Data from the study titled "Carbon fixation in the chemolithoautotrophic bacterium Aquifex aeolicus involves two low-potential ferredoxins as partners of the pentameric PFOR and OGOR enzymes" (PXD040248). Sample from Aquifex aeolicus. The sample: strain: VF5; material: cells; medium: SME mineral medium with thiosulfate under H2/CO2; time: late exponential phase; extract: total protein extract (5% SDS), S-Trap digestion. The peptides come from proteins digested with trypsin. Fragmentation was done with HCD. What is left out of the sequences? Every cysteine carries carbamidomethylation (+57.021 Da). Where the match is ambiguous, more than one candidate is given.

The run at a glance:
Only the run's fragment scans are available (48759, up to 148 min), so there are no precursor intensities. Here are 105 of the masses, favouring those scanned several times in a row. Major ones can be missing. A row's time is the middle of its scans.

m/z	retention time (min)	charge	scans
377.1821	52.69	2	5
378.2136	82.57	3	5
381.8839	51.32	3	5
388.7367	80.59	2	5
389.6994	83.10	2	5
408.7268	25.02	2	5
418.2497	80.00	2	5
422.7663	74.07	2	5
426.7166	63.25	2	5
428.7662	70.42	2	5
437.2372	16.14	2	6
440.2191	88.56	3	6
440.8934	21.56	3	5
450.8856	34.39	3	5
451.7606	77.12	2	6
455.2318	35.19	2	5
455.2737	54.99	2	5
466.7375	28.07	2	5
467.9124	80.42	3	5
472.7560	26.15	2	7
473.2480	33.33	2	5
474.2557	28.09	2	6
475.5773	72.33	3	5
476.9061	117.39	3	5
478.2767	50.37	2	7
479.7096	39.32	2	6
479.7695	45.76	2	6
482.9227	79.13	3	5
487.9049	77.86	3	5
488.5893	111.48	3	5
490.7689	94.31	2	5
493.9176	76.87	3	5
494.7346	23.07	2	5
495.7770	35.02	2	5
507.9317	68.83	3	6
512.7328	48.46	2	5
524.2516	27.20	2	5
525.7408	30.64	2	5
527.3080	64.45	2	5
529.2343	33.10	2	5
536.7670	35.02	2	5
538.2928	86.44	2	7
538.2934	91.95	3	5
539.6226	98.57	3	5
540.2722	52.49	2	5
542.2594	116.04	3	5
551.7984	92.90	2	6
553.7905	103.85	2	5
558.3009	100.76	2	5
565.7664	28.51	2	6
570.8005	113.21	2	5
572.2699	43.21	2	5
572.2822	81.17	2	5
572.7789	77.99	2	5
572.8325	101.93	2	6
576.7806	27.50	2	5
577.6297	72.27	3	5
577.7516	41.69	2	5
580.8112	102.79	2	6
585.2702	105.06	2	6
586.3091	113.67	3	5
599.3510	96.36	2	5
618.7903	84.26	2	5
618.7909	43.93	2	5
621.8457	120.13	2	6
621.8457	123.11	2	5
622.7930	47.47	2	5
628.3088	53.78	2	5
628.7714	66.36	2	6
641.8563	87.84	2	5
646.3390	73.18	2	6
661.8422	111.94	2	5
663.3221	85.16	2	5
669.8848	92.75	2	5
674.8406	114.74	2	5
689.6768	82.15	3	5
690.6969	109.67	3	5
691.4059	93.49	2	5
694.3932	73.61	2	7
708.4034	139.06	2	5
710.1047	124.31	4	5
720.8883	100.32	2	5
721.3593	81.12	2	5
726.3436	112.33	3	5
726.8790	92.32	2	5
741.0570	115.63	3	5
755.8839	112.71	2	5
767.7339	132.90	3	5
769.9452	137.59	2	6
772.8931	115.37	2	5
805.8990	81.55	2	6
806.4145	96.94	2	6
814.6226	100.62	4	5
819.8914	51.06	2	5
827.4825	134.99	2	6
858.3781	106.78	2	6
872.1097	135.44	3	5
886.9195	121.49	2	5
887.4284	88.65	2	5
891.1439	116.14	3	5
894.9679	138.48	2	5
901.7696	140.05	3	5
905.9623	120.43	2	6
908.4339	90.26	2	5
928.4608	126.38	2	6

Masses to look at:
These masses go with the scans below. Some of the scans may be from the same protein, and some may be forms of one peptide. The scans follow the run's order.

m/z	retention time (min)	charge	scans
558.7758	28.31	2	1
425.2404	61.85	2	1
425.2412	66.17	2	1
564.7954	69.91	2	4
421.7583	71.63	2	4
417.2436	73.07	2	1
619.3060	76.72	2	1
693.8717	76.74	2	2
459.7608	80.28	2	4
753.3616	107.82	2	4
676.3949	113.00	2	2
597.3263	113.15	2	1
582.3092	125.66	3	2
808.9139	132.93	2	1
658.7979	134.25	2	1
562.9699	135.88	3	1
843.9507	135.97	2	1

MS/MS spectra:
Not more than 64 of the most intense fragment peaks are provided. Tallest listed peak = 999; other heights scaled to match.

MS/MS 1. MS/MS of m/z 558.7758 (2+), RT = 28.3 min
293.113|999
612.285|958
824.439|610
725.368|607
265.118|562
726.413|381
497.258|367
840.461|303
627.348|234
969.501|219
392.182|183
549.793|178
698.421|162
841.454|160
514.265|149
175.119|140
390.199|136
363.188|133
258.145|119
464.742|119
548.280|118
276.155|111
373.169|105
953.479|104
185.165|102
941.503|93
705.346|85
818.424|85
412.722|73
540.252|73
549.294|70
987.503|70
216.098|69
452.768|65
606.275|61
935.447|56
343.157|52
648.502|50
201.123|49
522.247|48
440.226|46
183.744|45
Call: YEVIN[+0.9840]GQHR (secure)
From: sulfiredoxin (aq_324, O66661)
Peak labels: 175.119 [y_1]; 497.258 [y_4]; 612.285 [y_5]; 725.368 [y_6]; 363.188 [y_6^2]; 824.439 [y_7]; 412.722 [y_7^2]; 953.479 [y_8]; 293.113 [b_2]; 392.182 [b_3]; 265.118 [a_2]

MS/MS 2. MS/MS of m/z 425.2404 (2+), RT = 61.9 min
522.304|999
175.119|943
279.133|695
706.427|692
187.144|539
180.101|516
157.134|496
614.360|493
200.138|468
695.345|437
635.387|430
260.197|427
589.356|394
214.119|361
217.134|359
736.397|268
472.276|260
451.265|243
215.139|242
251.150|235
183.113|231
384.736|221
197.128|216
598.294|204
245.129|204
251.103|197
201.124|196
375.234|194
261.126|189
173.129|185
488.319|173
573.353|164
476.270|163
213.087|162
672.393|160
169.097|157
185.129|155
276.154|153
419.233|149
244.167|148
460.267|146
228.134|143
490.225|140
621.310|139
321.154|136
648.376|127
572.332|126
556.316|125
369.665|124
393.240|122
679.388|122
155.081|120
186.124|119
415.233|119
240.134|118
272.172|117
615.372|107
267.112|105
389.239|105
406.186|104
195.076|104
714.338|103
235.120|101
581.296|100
Call: LM[+15.9949]LSIEK (probable)
From: sulfiredoxin (aq_324, O66661)
Peak labels: 276.154 [y_2]; 389.239 [y_3]; 476.270 [y_4]; 589.356 [y_5]; 736.397 [y_6]; 261.126 [b_2]; 572.332 [y_5-NH3]; 672.393 [y_6-CH4SO]; 197.128 [b_2-CH4SO]; 556.316 [b_5-H2O]; 393.240 [parent-CH4SO^2]
Apparently also in the isolation window: AAALALYR (2+), giving 175.119 [y_1]; 214.119 [b_3]; 451.265 [y_3]; 522.304 [y_4]; 635.387 [y_5]; 706.427 [y_6]

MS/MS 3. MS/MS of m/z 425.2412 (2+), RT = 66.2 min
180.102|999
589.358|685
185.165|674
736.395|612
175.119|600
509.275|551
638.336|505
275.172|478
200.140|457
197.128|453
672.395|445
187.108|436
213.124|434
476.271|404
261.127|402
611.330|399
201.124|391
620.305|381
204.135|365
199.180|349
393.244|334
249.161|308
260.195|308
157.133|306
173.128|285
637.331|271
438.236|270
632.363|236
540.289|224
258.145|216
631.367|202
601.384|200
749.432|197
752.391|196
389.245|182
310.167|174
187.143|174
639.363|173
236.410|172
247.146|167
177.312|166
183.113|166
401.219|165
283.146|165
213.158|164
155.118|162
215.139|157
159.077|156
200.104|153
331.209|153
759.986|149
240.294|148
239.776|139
Same precursor as scan 2, but 4 min later. The peaks in common include scan 2's b_2, y_3, y_4, y_5 and y_6.
Call: LM[+15.9949]LSIEK (secure)
From: sulfiredoxin (aq_324, O66661)
Peak labels: 389.245 [y_3]; 476.271 [y_4]; 589.358 [y_5]; 736.395 [y_6]; 261.127 [b_2]; 258.145 [y_2-H2O]; 672.395 [y_6-CH4SO]; 197.128 [b_2-CH4SO]; 393.244 [parent-CH4SO^2]

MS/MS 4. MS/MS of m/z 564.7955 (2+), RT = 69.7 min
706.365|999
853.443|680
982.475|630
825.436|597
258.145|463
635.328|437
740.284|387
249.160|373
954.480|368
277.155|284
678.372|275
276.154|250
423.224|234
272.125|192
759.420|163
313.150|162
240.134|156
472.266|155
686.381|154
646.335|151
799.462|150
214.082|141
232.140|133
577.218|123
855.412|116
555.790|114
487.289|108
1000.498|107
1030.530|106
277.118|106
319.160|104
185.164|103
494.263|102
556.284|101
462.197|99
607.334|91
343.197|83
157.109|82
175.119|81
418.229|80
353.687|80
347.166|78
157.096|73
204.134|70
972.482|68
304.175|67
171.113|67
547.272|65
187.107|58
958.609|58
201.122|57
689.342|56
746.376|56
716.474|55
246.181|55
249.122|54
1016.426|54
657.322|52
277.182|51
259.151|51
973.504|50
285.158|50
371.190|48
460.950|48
Call: RFPAYAFEK (secure)
From: sulfiredoxin (aq_324, O66661)
Peak labels: 276.154 [y_2]; 423.224 [y_3]; 494.263 [y_4]; 657.322 [y_5]; 972.482 [y_8]; 304.175 [b_2]; 472.266 [b_4]; 635.328 [b_5]; 706.365 [b_6]; 353.687 [b_6^2]; 982.475 [b_8]; 258.145 [y_2-H2O]; 689.342 [b_6-NH3]; 607.334 [a_5]; 678.372 [a_6]; 954.480 [a_8]; 555.790 [parent-H2O^2]; 556.284 [parent-NH3^2]; 249.122 [int(FE-CO)]; 277.118 [int(FE)]

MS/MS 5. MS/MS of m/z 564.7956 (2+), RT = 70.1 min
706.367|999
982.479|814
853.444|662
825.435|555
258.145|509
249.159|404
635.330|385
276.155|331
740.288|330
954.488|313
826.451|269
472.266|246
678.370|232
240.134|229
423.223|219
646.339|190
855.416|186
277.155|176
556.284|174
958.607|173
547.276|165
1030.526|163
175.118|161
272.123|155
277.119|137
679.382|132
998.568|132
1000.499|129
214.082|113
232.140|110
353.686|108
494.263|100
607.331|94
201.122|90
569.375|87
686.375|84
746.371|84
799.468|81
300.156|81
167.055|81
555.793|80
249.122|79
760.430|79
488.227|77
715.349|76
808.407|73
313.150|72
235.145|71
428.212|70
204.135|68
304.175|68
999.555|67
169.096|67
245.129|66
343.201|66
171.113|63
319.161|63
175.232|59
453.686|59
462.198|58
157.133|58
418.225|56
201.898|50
Same precursor as scan 4 and at about the same time. The peaks in common include scan 4's b_4, b_5, b_6, b_6^2, b_8, y_2, y_3 and y_4.
Call: RFPAYAFEK (secure)
From: sulfiredoxin (aq_324, O66661)
Peak labels: 276.155 [y_2]; 423.223 [y_3]; 494.263 [y_4]; 304.175 [b_2]; 472.266 [b_4]; 635.330 [b_5]; 706.367 [b_6]; 353.686 [b_6^2]; 853.444 [b_7]; 982.479 [b_8]; 258.145 [y_2-H2O]; 607.331 [a_5]; 678.370 [a_6]; 825.435 [a_7]; 954.488 [a_8]; 555.793 [parent-H2O^2]; 556.284 [parent-NH3^2]; 169.096 [int(PA)]; 245.129 [int(FP)]; 249.122 [int(FE-CO)]; 277.119 [int(FE)]

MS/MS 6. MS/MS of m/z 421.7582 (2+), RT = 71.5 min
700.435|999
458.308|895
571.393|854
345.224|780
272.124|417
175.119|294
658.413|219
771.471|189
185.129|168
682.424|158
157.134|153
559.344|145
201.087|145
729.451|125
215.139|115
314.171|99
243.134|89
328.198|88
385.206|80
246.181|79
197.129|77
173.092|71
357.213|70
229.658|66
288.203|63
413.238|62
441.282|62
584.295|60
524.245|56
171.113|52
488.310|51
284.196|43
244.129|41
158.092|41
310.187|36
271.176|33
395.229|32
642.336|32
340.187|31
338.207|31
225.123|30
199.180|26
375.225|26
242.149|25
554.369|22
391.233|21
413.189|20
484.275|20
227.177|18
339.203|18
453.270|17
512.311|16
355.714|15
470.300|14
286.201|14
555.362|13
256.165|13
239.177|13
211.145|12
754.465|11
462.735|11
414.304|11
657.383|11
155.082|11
Call: AAELLGIR (secure)
From: sulfiredoxin (aq_324, O66661)
Peak labels: 175.119 [y_1]; 288.203 [y_2]; 345.224 [y_3]; 458.308 [y_4]; 229.658 [y_4^2]; 571.393 [y_5]; 286.201 [y_5^2]; 700.435 [y_6]; 771.471 [y_7]; 272.124 [b_3]; 385.206 [b_4]; 158.092 [y_1-NH3]; 271.176 [y_2-NH3]; 328.198 [y_3-NH3]; 441.282 [y_4-NH3]; 554.369 [y_5-NH3]; 682.424 [y_6-H2O]; 244.129 [a_3]; 357.213 [a_4]; 171.113 [int(LG)]; 173.092 [int(AE-CO)]; 199.180 [int(LL-CO)]; 201.087 [int(AE)]; 215.139 [int(EL-CO)]; 225.123 [int(EL-H2O)]; 227.177 [int(LL)]; 243.134 [int(EL)]; 284.196 [int(LLG)]; 314.171 [int(AEL)]; 413.238 [int(ELLG)]

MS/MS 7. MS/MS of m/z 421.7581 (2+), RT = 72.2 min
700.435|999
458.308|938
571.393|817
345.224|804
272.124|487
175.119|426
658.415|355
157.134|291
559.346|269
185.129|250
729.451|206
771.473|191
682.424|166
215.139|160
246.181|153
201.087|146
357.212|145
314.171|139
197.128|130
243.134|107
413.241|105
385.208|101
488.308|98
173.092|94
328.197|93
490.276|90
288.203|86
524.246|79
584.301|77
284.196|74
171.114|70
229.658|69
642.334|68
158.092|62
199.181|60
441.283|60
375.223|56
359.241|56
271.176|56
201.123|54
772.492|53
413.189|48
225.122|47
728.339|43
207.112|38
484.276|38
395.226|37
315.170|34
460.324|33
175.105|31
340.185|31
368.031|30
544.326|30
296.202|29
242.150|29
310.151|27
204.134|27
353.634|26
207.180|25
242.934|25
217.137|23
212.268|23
Same precursor as scan 6. Recurring here: that scan's y_1, y_2, y_3, y_4, y_4^2, y_5, y_6 and y_7.
Call: AAELLGIR (secure)
From: sulfiredoxin (aq_324, O66661)
Peak labels: 175.119 [y_1]; 288.203 [y_2]; 345.224 [y_3]; 458.308 [y_4]; 229.658 [y_4^2]; 571.393 [y_5]; 700.435 [y_6]; 771.473 [y_7]; 272.124 [b_3]; 385.208 [b_4]; 158.092 [y_1-NH3]; 271.176 [y_2-NH3]; 328.197 [y_3-NH3]; 441.283 [y_4-NH3]; 682.424 [y_6-H2O]; 357.212 [a_4]; 413.241 [parent-NH3^2]; 171.114 [int(LG)]; 173.092 [int(AE-CO)]; 201.087 [int(AE)]; 215.139 [int(EL-CO)]; 225.122 [int(EL-H2O)]; 243.134 [int(EL)]; 284.196 [int(LLG)]; 314.171 [int(AEL)]

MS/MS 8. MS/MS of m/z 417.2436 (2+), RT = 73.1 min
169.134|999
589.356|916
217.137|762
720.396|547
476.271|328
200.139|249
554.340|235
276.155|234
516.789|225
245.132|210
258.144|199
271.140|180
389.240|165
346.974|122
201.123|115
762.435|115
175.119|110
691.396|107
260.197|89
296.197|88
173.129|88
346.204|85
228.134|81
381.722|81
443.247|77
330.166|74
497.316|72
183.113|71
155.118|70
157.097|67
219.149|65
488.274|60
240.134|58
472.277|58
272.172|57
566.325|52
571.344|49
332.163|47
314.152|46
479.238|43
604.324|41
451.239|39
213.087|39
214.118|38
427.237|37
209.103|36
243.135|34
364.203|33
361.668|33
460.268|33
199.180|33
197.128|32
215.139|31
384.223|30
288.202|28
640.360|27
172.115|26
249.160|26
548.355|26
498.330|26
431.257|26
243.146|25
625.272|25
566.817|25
Compared with scan 2, the neutral mass is about 15.99 Da lighter. Recurring here: that scan's y_2, y_3, y_4 and y_5. Shifted by that mass: that scan's b_2 to 245.132, y_6 to 720.396.
Call: LMLSIEK (secure)
From: sulfiredoxin (aq_324, O66661)
Peak labels: 276.155 [y_2]; 389.240 [y_3]; 476.271 [y_4]; 589.356 [y_5]; 720.396 [y_6]; 245.132 [b_2]; 258.144 [y_2-H2O]; 571.344 [y_5-H2O]; 427.237 [b_4-H2O]; 217.137 [a_2]; 173.129 [int(LS-CO)]; 183.113 [int(LS-H2O)]; 201.123 [int(LS)]; 215.139 [int(IE-CO)]; 243.135 [int(IE)]; 314.152 [int(MLS-H2O)]; 330.166 [int(SIE)]; 332.163 [int(MLS)]; 443.247 [int(LSIE)]
Apparently also in the isolation window: GVNIFVGGGVAHGPKPR (4+), giving 157.097 [b_2]; 175.119 [y_1]; 271.140 [b_3]; 272.172 [y_2]; 384.223 [b_4]; 497.316 [y_4]; 554.340 [y_5]; 691.396 [y_6]; 762.435 [y_7]

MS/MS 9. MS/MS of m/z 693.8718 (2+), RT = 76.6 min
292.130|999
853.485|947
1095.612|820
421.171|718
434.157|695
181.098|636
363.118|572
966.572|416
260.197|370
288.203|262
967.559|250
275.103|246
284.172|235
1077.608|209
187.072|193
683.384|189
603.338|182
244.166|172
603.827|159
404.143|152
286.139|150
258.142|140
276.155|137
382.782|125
Call: YQELGLTNALHK (probable)
From: sulfiredoxin (aq_324, O66661)
Peak labels: 284.172 [y_2]; 683.384 [y_6]; 853.485 [y_8]; 966.572 [y_9]; 1095.612 [y_10]; 292.130 [b_2]; 421.171 [b_3]; 1077.608 [y_10-H2O]; 603.338 [y_11-H2O^2]; 603.827 [y_11-NH3^2]; 275.103 [b_2-NH3]; 404.143 [b_3-NH3]

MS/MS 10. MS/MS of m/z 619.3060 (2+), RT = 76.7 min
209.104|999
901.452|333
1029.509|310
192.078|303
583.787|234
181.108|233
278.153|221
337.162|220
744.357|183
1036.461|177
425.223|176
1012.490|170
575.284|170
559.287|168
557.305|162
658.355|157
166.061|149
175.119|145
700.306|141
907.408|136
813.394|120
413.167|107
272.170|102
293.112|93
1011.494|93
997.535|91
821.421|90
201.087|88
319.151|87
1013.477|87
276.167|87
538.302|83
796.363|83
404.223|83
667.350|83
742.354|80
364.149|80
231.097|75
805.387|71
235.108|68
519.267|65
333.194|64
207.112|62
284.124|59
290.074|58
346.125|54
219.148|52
Call: AHQAYEIFMK (secure)
From: sulfiredoxin (aq_324, O66661)
Peak labels: 278.153 [y_2]; 425.223 [y_3]; 538.302 [y_4]; 667.350 [y_5]; 901.452 [y_7]; 1029.509 [y_8]; 583.787 [y_9^2]; 209.104 [b_2]; 337.162 [b_3]; 700.306 [b_6]; 813.394 [b_7]; 1011.494 [y_8-H2O]; 1012.490 [y_8-NH3]; 319.151 [b_3-H2O]; 796.363 [b_7-NH3]; 181.108 [a_2]; 207.112 [int(AY-CO)]; 235.108 [int(AY)]; 293.112 [int(YE)]; 364.149 [int(AYE)]

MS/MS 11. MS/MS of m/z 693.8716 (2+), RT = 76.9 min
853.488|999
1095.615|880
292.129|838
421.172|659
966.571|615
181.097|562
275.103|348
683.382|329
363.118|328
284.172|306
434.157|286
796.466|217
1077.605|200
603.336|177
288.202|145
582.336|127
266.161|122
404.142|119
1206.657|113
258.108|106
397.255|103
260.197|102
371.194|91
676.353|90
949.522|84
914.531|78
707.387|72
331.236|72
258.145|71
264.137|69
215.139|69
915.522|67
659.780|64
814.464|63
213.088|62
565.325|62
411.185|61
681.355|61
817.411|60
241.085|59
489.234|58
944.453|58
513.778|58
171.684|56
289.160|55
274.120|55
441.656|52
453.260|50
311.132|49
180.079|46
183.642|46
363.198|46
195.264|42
The same precursor as scan 9 and at about the same time. Shared peaks include scan 9's b_2, b_3, y_2, y_6, y_8, y_9 and y_10.
Call: YQELGLTNALHK (secure)
From: sulfiredoxin (aq_324, O66661)
Peak labels: 284.172 [y_2]; 397.255 [y_3]; 582.336 [y_5]; 683.382 [y_6]; 796.466 [y_7]; 853.488 [y_8]; 966.571 [y_9]; 1095.615 [y_10]; 292.129 [b_2]; 421.172 [b_3]; 266.161 [y_2-H2O]; 1077.605 [y_10-H2O]; 1206.657 [y_11-NH3]; 603.336 [y_11-H2O^2]; 274.120 [b_2-H2O]; 275.103 [b_2-NH3]; 404.142 [b_3-NH3]; 264.137 [a_2]; 215.139 [int(LT)]; 258.108 [int(QE)]; 371.194 [int(QEL)]

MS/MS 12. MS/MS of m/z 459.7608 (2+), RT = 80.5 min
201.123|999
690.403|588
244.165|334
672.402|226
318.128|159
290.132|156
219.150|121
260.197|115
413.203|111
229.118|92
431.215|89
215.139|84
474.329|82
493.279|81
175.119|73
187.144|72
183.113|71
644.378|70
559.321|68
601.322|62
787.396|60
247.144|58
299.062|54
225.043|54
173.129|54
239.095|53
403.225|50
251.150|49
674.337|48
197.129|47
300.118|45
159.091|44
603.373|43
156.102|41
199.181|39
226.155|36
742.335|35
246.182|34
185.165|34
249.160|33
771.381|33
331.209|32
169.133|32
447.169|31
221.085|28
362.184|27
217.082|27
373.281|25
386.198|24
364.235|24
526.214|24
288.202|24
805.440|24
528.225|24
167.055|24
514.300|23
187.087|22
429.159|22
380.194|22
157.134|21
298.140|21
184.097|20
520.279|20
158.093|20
Call: DLSETLIK (secure)
From: sulfiredoxin (aq_324, O66661)
Peak labels: 260.197 [y_2]; 373.281 [y_3]; 474.329 [y_4]; 603.373 [y_5]; 690.403 [y_6]; 229.118 [b_2]; 298.140 [b_3-H2O]; 528.225 [b_5-H2O]; 201.123 [a_2]; 187.144 [int(TL-CO)]; 197.129 [int(TL-H2O)]; 215.139 [int(TL)]; 217.082 [int(SE)]; 300.118 [int(SET-H2O)]; 318.128 [int(SET)]; 431.215 [int(LSET)]

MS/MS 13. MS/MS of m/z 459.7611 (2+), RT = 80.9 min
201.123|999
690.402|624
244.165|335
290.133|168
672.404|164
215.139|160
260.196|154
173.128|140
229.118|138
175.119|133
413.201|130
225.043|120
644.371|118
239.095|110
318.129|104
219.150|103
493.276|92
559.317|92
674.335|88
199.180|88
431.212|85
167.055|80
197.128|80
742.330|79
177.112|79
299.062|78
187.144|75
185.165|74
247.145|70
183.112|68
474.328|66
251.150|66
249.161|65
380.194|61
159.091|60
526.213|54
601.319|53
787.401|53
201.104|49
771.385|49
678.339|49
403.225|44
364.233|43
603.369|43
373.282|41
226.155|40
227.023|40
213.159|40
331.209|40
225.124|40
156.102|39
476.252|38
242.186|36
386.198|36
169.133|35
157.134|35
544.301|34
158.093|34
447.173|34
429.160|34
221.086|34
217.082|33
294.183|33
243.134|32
Same precursor as scan 12 and at about the same time. Recurring here: that scan's b_2, y_2, y_3, y_4, y_5 and y_6.
Call: DLSETLIK (secure)
From: sulfiredoxin (aq_324, O66661)
Peak labels: 260.196 [y_2]; 373.282 [y_3]; 474.328 [y_4]; 603.369 [y_5]; 690.402 [y_6]; 229.118 [b_2]; 242.186 [y_2-H2O]; 201.123 [a_2]; 318.129 [int(SET)]; 431.212 [int(LSET)]

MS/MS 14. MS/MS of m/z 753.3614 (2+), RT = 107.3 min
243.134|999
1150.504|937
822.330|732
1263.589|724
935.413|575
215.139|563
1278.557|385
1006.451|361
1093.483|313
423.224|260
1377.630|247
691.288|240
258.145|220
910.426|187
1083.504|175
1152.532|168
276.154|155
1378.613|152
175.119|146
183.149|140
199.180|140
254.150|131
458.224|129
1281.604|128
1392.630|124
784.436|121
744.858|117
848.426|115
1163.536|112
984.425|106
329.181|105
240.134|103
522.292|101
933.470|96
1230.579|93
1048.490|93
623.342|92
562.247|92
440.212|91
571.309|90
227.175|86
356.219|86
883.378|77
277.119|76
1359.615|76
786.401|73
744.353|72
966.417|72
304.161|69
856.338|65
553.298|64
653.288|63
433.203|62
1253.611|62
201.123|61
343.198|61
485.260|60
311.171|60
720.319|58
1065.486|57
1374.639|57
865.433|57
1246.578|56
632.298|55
Call: KVDDDFYTVFEK (secure)
From: sulfiredoxin (aq_324, O66661)
Peak labels: 276.154 [y_2]; 423.224 [y_3]; 522.292 [y_4]; 623.342 [y_5]; 786.401 [y_6]; 933.470 [y_7]; 1048.490 [y_8]; 1163.536 [y_9]; 1278.557 [y_10]; 1377.630 [y_11]; 343.198 [b_3]; 458.224 [b_4]; 720.319 [b_6]; 883.378 [b_7]; 984.425 [b_8]; 1083.504 [b_9]; 1230.579 [b_10]; 1359.615 [b_11]; 258.145 [y_2-H2O]; 440.212 [b_4-H2O]; 966.417 [b_8-H2O]; 1065.486 [b_9-H2O]; 744.353 [parent-H2O^2]; 744.858 [parent-NH3^2]
Apparently also in the isolation window: IELGSAIMEEEER (2+), giving 175.119 [y_1]; 243.134 [b_2]; 304.161 [y_2]; 356.219 [b_3]; 433.203 [y_3]; 562.247 [y_4]; 571.309 [b_6]; 691.288 [y_5]; 822.330 [y_6]; 935.413 [y_7]; 1006.451 [y_8]; 1093.483 [y_9]; 1150.504 [y_10]; 1263.589 [y_11]; 1392.630 [y_12]

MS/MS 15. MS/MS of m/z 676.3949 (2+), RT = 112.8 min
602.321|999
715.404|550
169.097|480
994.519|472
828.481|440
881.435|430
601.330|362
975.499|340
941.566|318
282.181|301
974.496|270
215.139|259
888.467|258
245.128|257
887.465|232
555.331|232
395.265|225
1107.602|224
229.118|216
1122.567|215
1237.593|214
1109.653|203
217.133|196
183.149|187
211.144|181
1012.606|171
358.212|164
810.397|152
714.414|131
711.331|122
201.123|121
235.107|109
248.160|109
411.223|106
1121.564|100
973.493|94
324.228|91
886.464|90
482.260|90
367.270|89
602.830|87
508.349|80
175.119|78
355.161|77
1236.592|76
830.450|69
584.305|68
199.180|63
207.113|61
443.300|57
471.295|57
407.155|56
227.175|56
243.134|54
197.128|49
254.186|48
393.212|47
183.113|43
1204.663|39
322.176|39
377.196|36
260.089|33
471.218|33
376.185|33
Call: EIPAIILPQETK (secure)
From: sulfiredoxin (aq_324, O66661)
Peak labels: 248.160 [y_2]; 715.404 [y_6]; 828.481 [y_7]; 941.566 [y_8]; 1012.606 [y_9]; 1109.653 [y_10]; 555.331 [y_10^2]; 243.134 [b_2]; 411.223 [b_4]; 584.305 [y_5-H2O]; 322.176 [b_3-H2O]; 393.212 [b_4-H2O]; 215.139 [a_2]; 282.181 [int(IPA)]; 324.228 [int(ILP)]; 355.161 [int(PQE)]; 395.265 [int(IPAI)]; 508.349 [int(PAIIL)]
Apparently also in the isolation window: FPIIAVNDAYTK (2+), giving 245.128 [b_2]; 358.212 [b_3]; 471.295 [b_4]; 482.260 [y_4]; 711.331 [y_6]; 810.397 [y_7]; 881.435 [y_8]; 994.519 [y_9]; 1107.602 [y_10]; 1204.663 [y_11]

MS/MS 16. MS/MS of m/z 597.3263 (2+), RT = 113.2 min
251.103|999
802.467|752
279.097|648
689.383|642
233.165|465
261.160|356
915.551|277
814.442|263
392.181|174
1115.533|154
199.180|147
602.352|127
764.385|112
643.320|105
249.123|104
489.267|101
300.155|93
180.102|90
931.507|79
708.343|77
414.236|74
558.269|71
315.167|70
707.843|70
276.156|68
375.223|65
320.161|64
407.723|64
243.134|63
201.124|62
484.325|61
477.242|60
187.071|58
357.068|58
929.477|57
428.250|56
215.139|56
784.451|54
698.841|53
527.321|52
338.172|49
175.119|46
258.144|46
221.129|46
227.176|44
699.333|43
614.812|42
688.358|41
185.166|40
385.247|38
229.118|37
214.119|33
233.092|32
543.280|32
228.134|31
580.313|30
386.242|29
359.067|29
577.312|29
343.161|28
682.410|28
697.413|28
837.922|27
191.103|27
Call: DYIISLNVEK (secure)
From: sulfiredoxin (aq_324, O66661)
Peak labels: 276.156 [y_2]; 375.223 [y_3]; 489.267 [y_4]; 602.352 [y_5]; 689.383 [y_6]; 802.467 [y_7]; 915.551 [y_8]; 279.097 [b_2]; 392.181 [b_3]; 258.144 [y_2-H2O]; 784.451 [y_7-H2O]; 251.103 [a_2]; 199.180 [int(II-CO)]; 201.124 [int(IS)]; 214.119 [int(NV)]; 227.176 [int(II)]; 228.134 [int(LN)]; 229.118 [int(VE)]; 315.167 [int(SLN)]; 343.161 [int(NVE)]; 414.236 [int(SLNV)]; 428.250 [int(ISLN)]

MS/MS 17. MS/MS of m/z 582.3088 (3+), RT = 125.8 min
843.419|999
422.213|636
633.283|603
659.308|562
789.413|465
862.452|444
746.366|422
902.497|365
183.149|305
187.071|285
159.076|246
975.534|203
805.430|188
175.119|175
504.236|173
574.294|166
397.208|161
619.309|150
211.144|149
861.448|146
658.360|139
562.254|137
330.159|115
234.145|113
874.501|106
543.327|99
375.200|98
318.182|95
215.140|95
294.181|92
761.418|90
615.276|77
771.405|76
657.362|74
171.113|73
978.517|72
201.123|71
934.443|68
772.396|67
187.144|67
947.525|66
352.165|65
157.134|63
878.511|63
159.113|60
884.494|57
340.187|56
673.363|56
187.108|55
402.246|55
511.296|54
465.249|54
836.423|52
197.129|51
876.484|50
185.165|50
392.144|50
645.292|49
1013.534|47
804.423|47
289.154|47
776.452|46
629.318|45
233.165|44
Call: KVDEFLGLPLEEAER (secure)
From: sulfiredoxin (aq_324, O66661)
Peak labels: 175.119 [y_1]; 375.200 [y_3]; 504.236 [y_4]; 633.283 [y_5]; 746.366 [y_6]; 843.419 [y_7]; 422.213 [y_7^2]; 1013.534 [y_9]; 619.309 [b_5]; 789.413 [b_7]; 902.497 [b_8]; 615.276 [y_5-H2O]; 211.144 [b_2-NH3]; 771.405 [b_7-H2O]; 884.494 [b_8-H2O]; 761.418 [a_7]; 874.501 [a_8]; 171.113 [int(LG)]; 318.182 [int(FLG)]; 340.187 [int(PLE)]; 392.144 [int(DEF)]
Apparently also in the isolation window: GELGFFIYSK (2+), giving 187.071 [b_2]; 234.145 [y_2]; 397.208 [y_3]; 657.362 [y_5]; 804.423 [y_6]; 861.448 [y_7]

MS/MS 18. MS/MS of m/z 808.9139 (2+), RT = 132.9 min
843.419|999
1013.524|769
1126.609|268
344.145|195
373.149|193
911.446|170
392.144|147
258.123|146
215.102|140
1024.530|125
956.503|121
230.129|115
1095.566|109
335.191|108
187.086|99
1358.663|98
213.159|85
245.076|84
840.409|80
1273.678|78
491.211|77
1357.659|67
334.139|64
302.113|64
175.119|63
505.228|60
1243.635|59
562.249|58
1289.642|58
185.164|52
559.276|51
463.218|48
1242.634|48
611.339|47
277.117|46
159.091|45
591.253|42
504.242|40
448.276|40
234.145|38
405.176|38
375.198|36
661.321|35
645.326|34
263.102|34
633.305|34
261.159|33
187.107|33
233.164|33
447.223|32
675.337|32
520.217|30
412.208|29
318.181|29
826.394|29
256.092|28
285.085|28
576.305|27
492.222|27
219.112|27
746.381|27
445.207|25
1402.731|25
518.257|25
Relative to scan 17, this peptide measures about 128.09 Da lighter. Shared peaks include scan 17's y_1, y_3, y_4, y_7 and y_9. Shifted by that mass: scan 17's b_5 to 491.211 (b_4 here), b_7 to 661.321 (b_6 here).
Call: VDEFLGLPLEEAER (secure)
From: sulfiredoxin (aq_324, O66661)
Peak labels: 175.119 [y_1]; 375.198 [y_3]; 504.242 [y_4]; 843.419 [y_7]; 956.503 [y_8]; 1013.524 [y_9]; 1126.609 [y_10]; 1273.678 [y_11]; 1402.731 [y_12]; 215.102 [b_2]; 344.145 [b_3]; 491.211 [b_4]; 661.321 [b_6]; 1242.634 [b_11]; 826.394 [y_7-NH3]; 1095.566 [b_10-H2O]; 187.107 [a_2]; 463.218 [a_4]; 233.164 [int(FL-CO)]; 245.076 [int(DE)]; 261.159 [int(FL)]; 277.117 [int(EF)]; 318.181 [int(FLG)]; 392.144 [int(DEF)]; 447.223 [int(EFLG)]; 505.228 [int(DEFL)]; 1243.635 [b_11 isotope]

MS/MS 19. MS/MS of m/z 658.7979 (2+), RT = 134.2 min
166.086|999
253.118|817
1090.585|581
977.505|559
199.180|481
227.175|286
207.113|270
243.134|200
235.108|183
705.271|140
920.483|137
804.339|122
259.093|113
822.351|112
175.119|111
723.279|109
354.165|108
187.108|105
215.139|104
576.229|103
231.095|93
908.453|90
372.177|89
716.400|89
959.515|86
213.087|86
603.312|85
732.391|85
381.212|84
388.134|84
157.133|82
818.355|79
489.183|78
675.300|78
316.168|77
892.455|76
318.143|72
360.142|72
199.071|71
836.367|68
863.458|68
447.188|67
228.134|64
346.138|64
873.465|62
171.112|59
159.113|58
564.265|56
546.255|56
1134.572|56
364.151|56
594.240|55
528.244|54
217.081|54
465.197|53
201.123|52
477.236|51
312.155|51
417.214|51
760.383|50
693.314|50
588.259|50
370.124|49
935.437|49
Call: VSFTEEELESF (secure)
From: sulfiredoxin (aq_324, O66661)
Peak labels: 166.086 [y_1]; 253.118 [y_2]; 187.108 [b_2]; 564.265 [b_5]; 693.314 [b_6]; 822.351 [b_7]; 935.437 [b_8]; 235.108 [y_2-H2O]; 364.151 [y_3-H2O]; 477.236 [y_4-H2O]; 316.168 [b_3-H2O]; 417.214 [b_4-H2O]; 546.255 [b_5-H2O]; 675.300 [b_6-H2O]; 804.339 [b_7-H2O]; 159.113 [a_2]; 354.165 [int(EEL-H2O)]; 360.142 [int(TEE)]; 370.124 [int(EEE-H2O)]; 372.177 [int(EEL)]; 388.134 [int(EEE)]; 465.197 [int(SFTE)]; 489.183 [int(TEEE)]

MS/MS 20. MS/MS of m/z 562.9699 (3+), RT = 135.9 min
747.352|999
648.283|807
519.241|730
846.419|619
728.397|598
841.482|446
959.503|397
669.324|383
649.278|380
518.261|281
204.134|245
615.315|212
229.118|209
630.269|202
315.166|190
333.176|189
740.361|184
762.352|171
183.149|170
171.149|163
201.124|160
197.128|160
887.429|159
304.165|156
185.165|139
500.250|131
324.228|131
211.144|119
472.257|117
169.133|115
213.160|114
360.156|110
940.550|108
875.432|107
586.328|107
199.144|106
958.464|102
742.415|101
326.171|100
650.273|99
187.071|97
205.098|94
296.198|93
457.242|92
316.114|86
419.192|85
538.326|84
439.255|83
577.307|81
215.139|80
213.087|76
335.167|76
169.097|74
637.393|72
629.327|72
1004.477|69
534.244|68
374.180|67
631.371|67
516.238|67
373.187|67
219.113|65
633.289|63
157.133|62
Call: VGFVDPILVVEGEEGK (secure)
From: sulfiredoxin (aq_324, O66661)
Peak labels: 204.134 [y_2]; 333.176 [y_3]; 519.241 [y_5]; 648.283 [y_6]; 747.352 [y_7]; 374.180 [y_7^2]; 846.419 [y_8]; 959.503 [y_9]; 304.165 [b_3]; 518.261 [b_5]; 615.315 [b_6]; 728.397 [b_7]; 841.482 [b_8]; 940.550 [b_9]; 315.166 [y_3-H2O]; 630.269 [y_6-H2O]; 500.250 [b_5-H2O]; 171.149 [int(VV-CO)]; 183.149 [int(PI-CO)]; 185.165 [int(LV-CO)]; 187.071 [int(EG)]; 199.144 [int(VV)]; 201.124 [int(VE-CO)]; 205.098 [int(GF)]; 211.144 [int(PI)]; 213.087 [int(DP)]; 213.160 [int(LV)]; 229.118 [int(VE)]; 316.114 [int(EGE)]; 324.228 [int(PIL)]; 326.171 [int(DPI)]; 419.192 [int(GFVD)]; 439.255 [int(DPIL)]
Apparently also in the isolation window: LADEGFVAFAPDFYK (3+), giving 457.242 [y_3]; 633.289 [b_6]; 669.324 [y_5]; 740.361 [y_6]; 887.429 [y_7]; 958.464 [y_8]

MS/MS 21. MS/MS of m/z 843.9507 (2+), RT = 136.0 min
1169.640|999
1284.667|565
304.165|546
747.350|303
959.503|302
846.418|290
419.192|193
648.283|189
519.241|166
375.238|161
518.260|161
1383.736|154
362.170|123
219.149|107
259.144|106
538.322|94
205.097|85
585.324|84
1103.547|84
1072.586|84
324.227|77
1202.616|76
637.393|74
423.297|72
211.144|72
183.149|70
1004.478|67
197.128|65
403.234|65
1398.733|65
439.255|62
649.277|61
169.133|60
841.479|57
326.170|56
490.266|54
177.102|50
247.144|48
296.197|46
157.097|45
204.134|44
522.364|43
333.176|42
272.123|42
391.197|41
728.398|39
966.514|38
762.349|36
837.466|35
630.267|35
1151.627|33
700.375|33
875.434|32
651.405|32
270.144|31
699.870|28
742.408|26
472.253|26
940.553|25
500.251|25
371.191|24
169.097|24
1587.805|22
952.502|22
The same neutral mass as scan 20, at another charge and at about the same time. Shared peaks include scan 20's b_9, y_2, y_3, y_5, y_6, y_7, y_8 and y_9.
Call: VGFVDPILVVEGEEGK (secure)
From: sulfiredoxin (aq_324, O66661)
Peak labels: 204.134 [y_2]; 333.176 [y_3]; 519.241 [y_5]; 648.283 [y_6]; 747.350 [y_7]; 846.418 [y_8]; 959.503 [y_9]; 1072.586 [y_10]; 1169.640 [y_11]; 585.324 [y_11^2]; 1284.667 [y_12]; 1383.736 [y_13]; 157.097 [b_2]; 304.165 [b_3]; 403.234 [b_4]; 518.260 [b_5]; 728.398 [b_7]; 841.479 [b_8]; 940.553 [b_9]; 630.267 [y_6-H2O]; 1151.627 [y_11-H2O]; 500.251 [b_5-H2O]; 375.238 [a_4]; 490.266 [a_5]; 177.102 [int(GF-CO)]; 183.149 [int(PI-CO)]; 205.097 [int(GF)]; 211.144 [int(PI)]; 219.149 [int(FV-CO)]; 247.144 [int(FV)]; 324.227 [int(PIL)]; 326.170 [int(DPI)]; 362.170 [int(FVD)]; 419.192 [int(GFVD)]; 423.297 [int(PILV)]; 439.255 [int(DPIL)]; 522.364 [int(PILVV)]; 651.405 [int(PILVVE)]

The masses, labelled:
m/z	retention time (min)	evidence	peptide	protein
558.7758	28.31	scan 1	YEVIN[+0.9840]GQHR	sulfiredoxin (O66661)
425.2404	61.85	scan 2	LM[+15.9949]LSIEK	sulfiredoxin (O66661)
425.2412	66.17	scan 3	LM[+15.9949]LSIEK	sulfiredoxin (O66661)
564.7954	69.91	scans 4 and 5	RFPAYAFEK	sulfiredoxin (O66661)
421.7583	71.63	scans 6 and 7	AAELLGIR	sulfiredoxin (O66661)
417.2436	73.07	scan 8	LMLSIEK	sulfiredoxin (O66661)
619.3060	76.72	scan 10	AHQAYEIFMK	sulfiredoxin (O66661)
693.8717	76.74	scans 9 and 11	YQELGLTNALHK	sulfiredoxin (O66661)
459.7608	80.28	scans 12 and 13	DLSETLIK	sulfiredoxin (O66661)
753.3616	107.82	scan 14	KVDDDFYTVFEK	sulfiredoxin (O66661)
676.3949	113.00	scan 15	EIPAIILPQETK	sulfiredoxin (O66661)
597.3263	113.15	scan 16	DYIISLNVEK	sulfiredoxin (O66661)
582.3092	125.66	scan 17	KVDEFLGLPLEEAER	sulfiredoxin (O66661)
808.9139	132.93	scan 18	VDEFLGLPLEEAER	sulfiredoxin (O66661)
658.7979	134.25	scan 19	VSFTEEELESF	sulfiredoxin (O66661)
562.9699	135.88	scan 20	VGFVDPILVVEGEEGK	sulfiredoxin (O66661)
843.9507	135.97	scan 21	VGFVDPILVVEGEEGK	sulfiredoxin (O66661)

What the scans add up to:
- Scans 1, 2, 3, 4, 5, 6, 7, 8, 9, 10, 11, 12, 13, 14, 15, 16, 17, 18, 19, 20 and 21: 14 peptides of sulfiredoxin (aq_324, O66661). These scans cover residues 31-38, 40-71, 74-103, 111-120, 156-164, 168-182, 202-213, 231-242 and 250-260 of its 260 residues.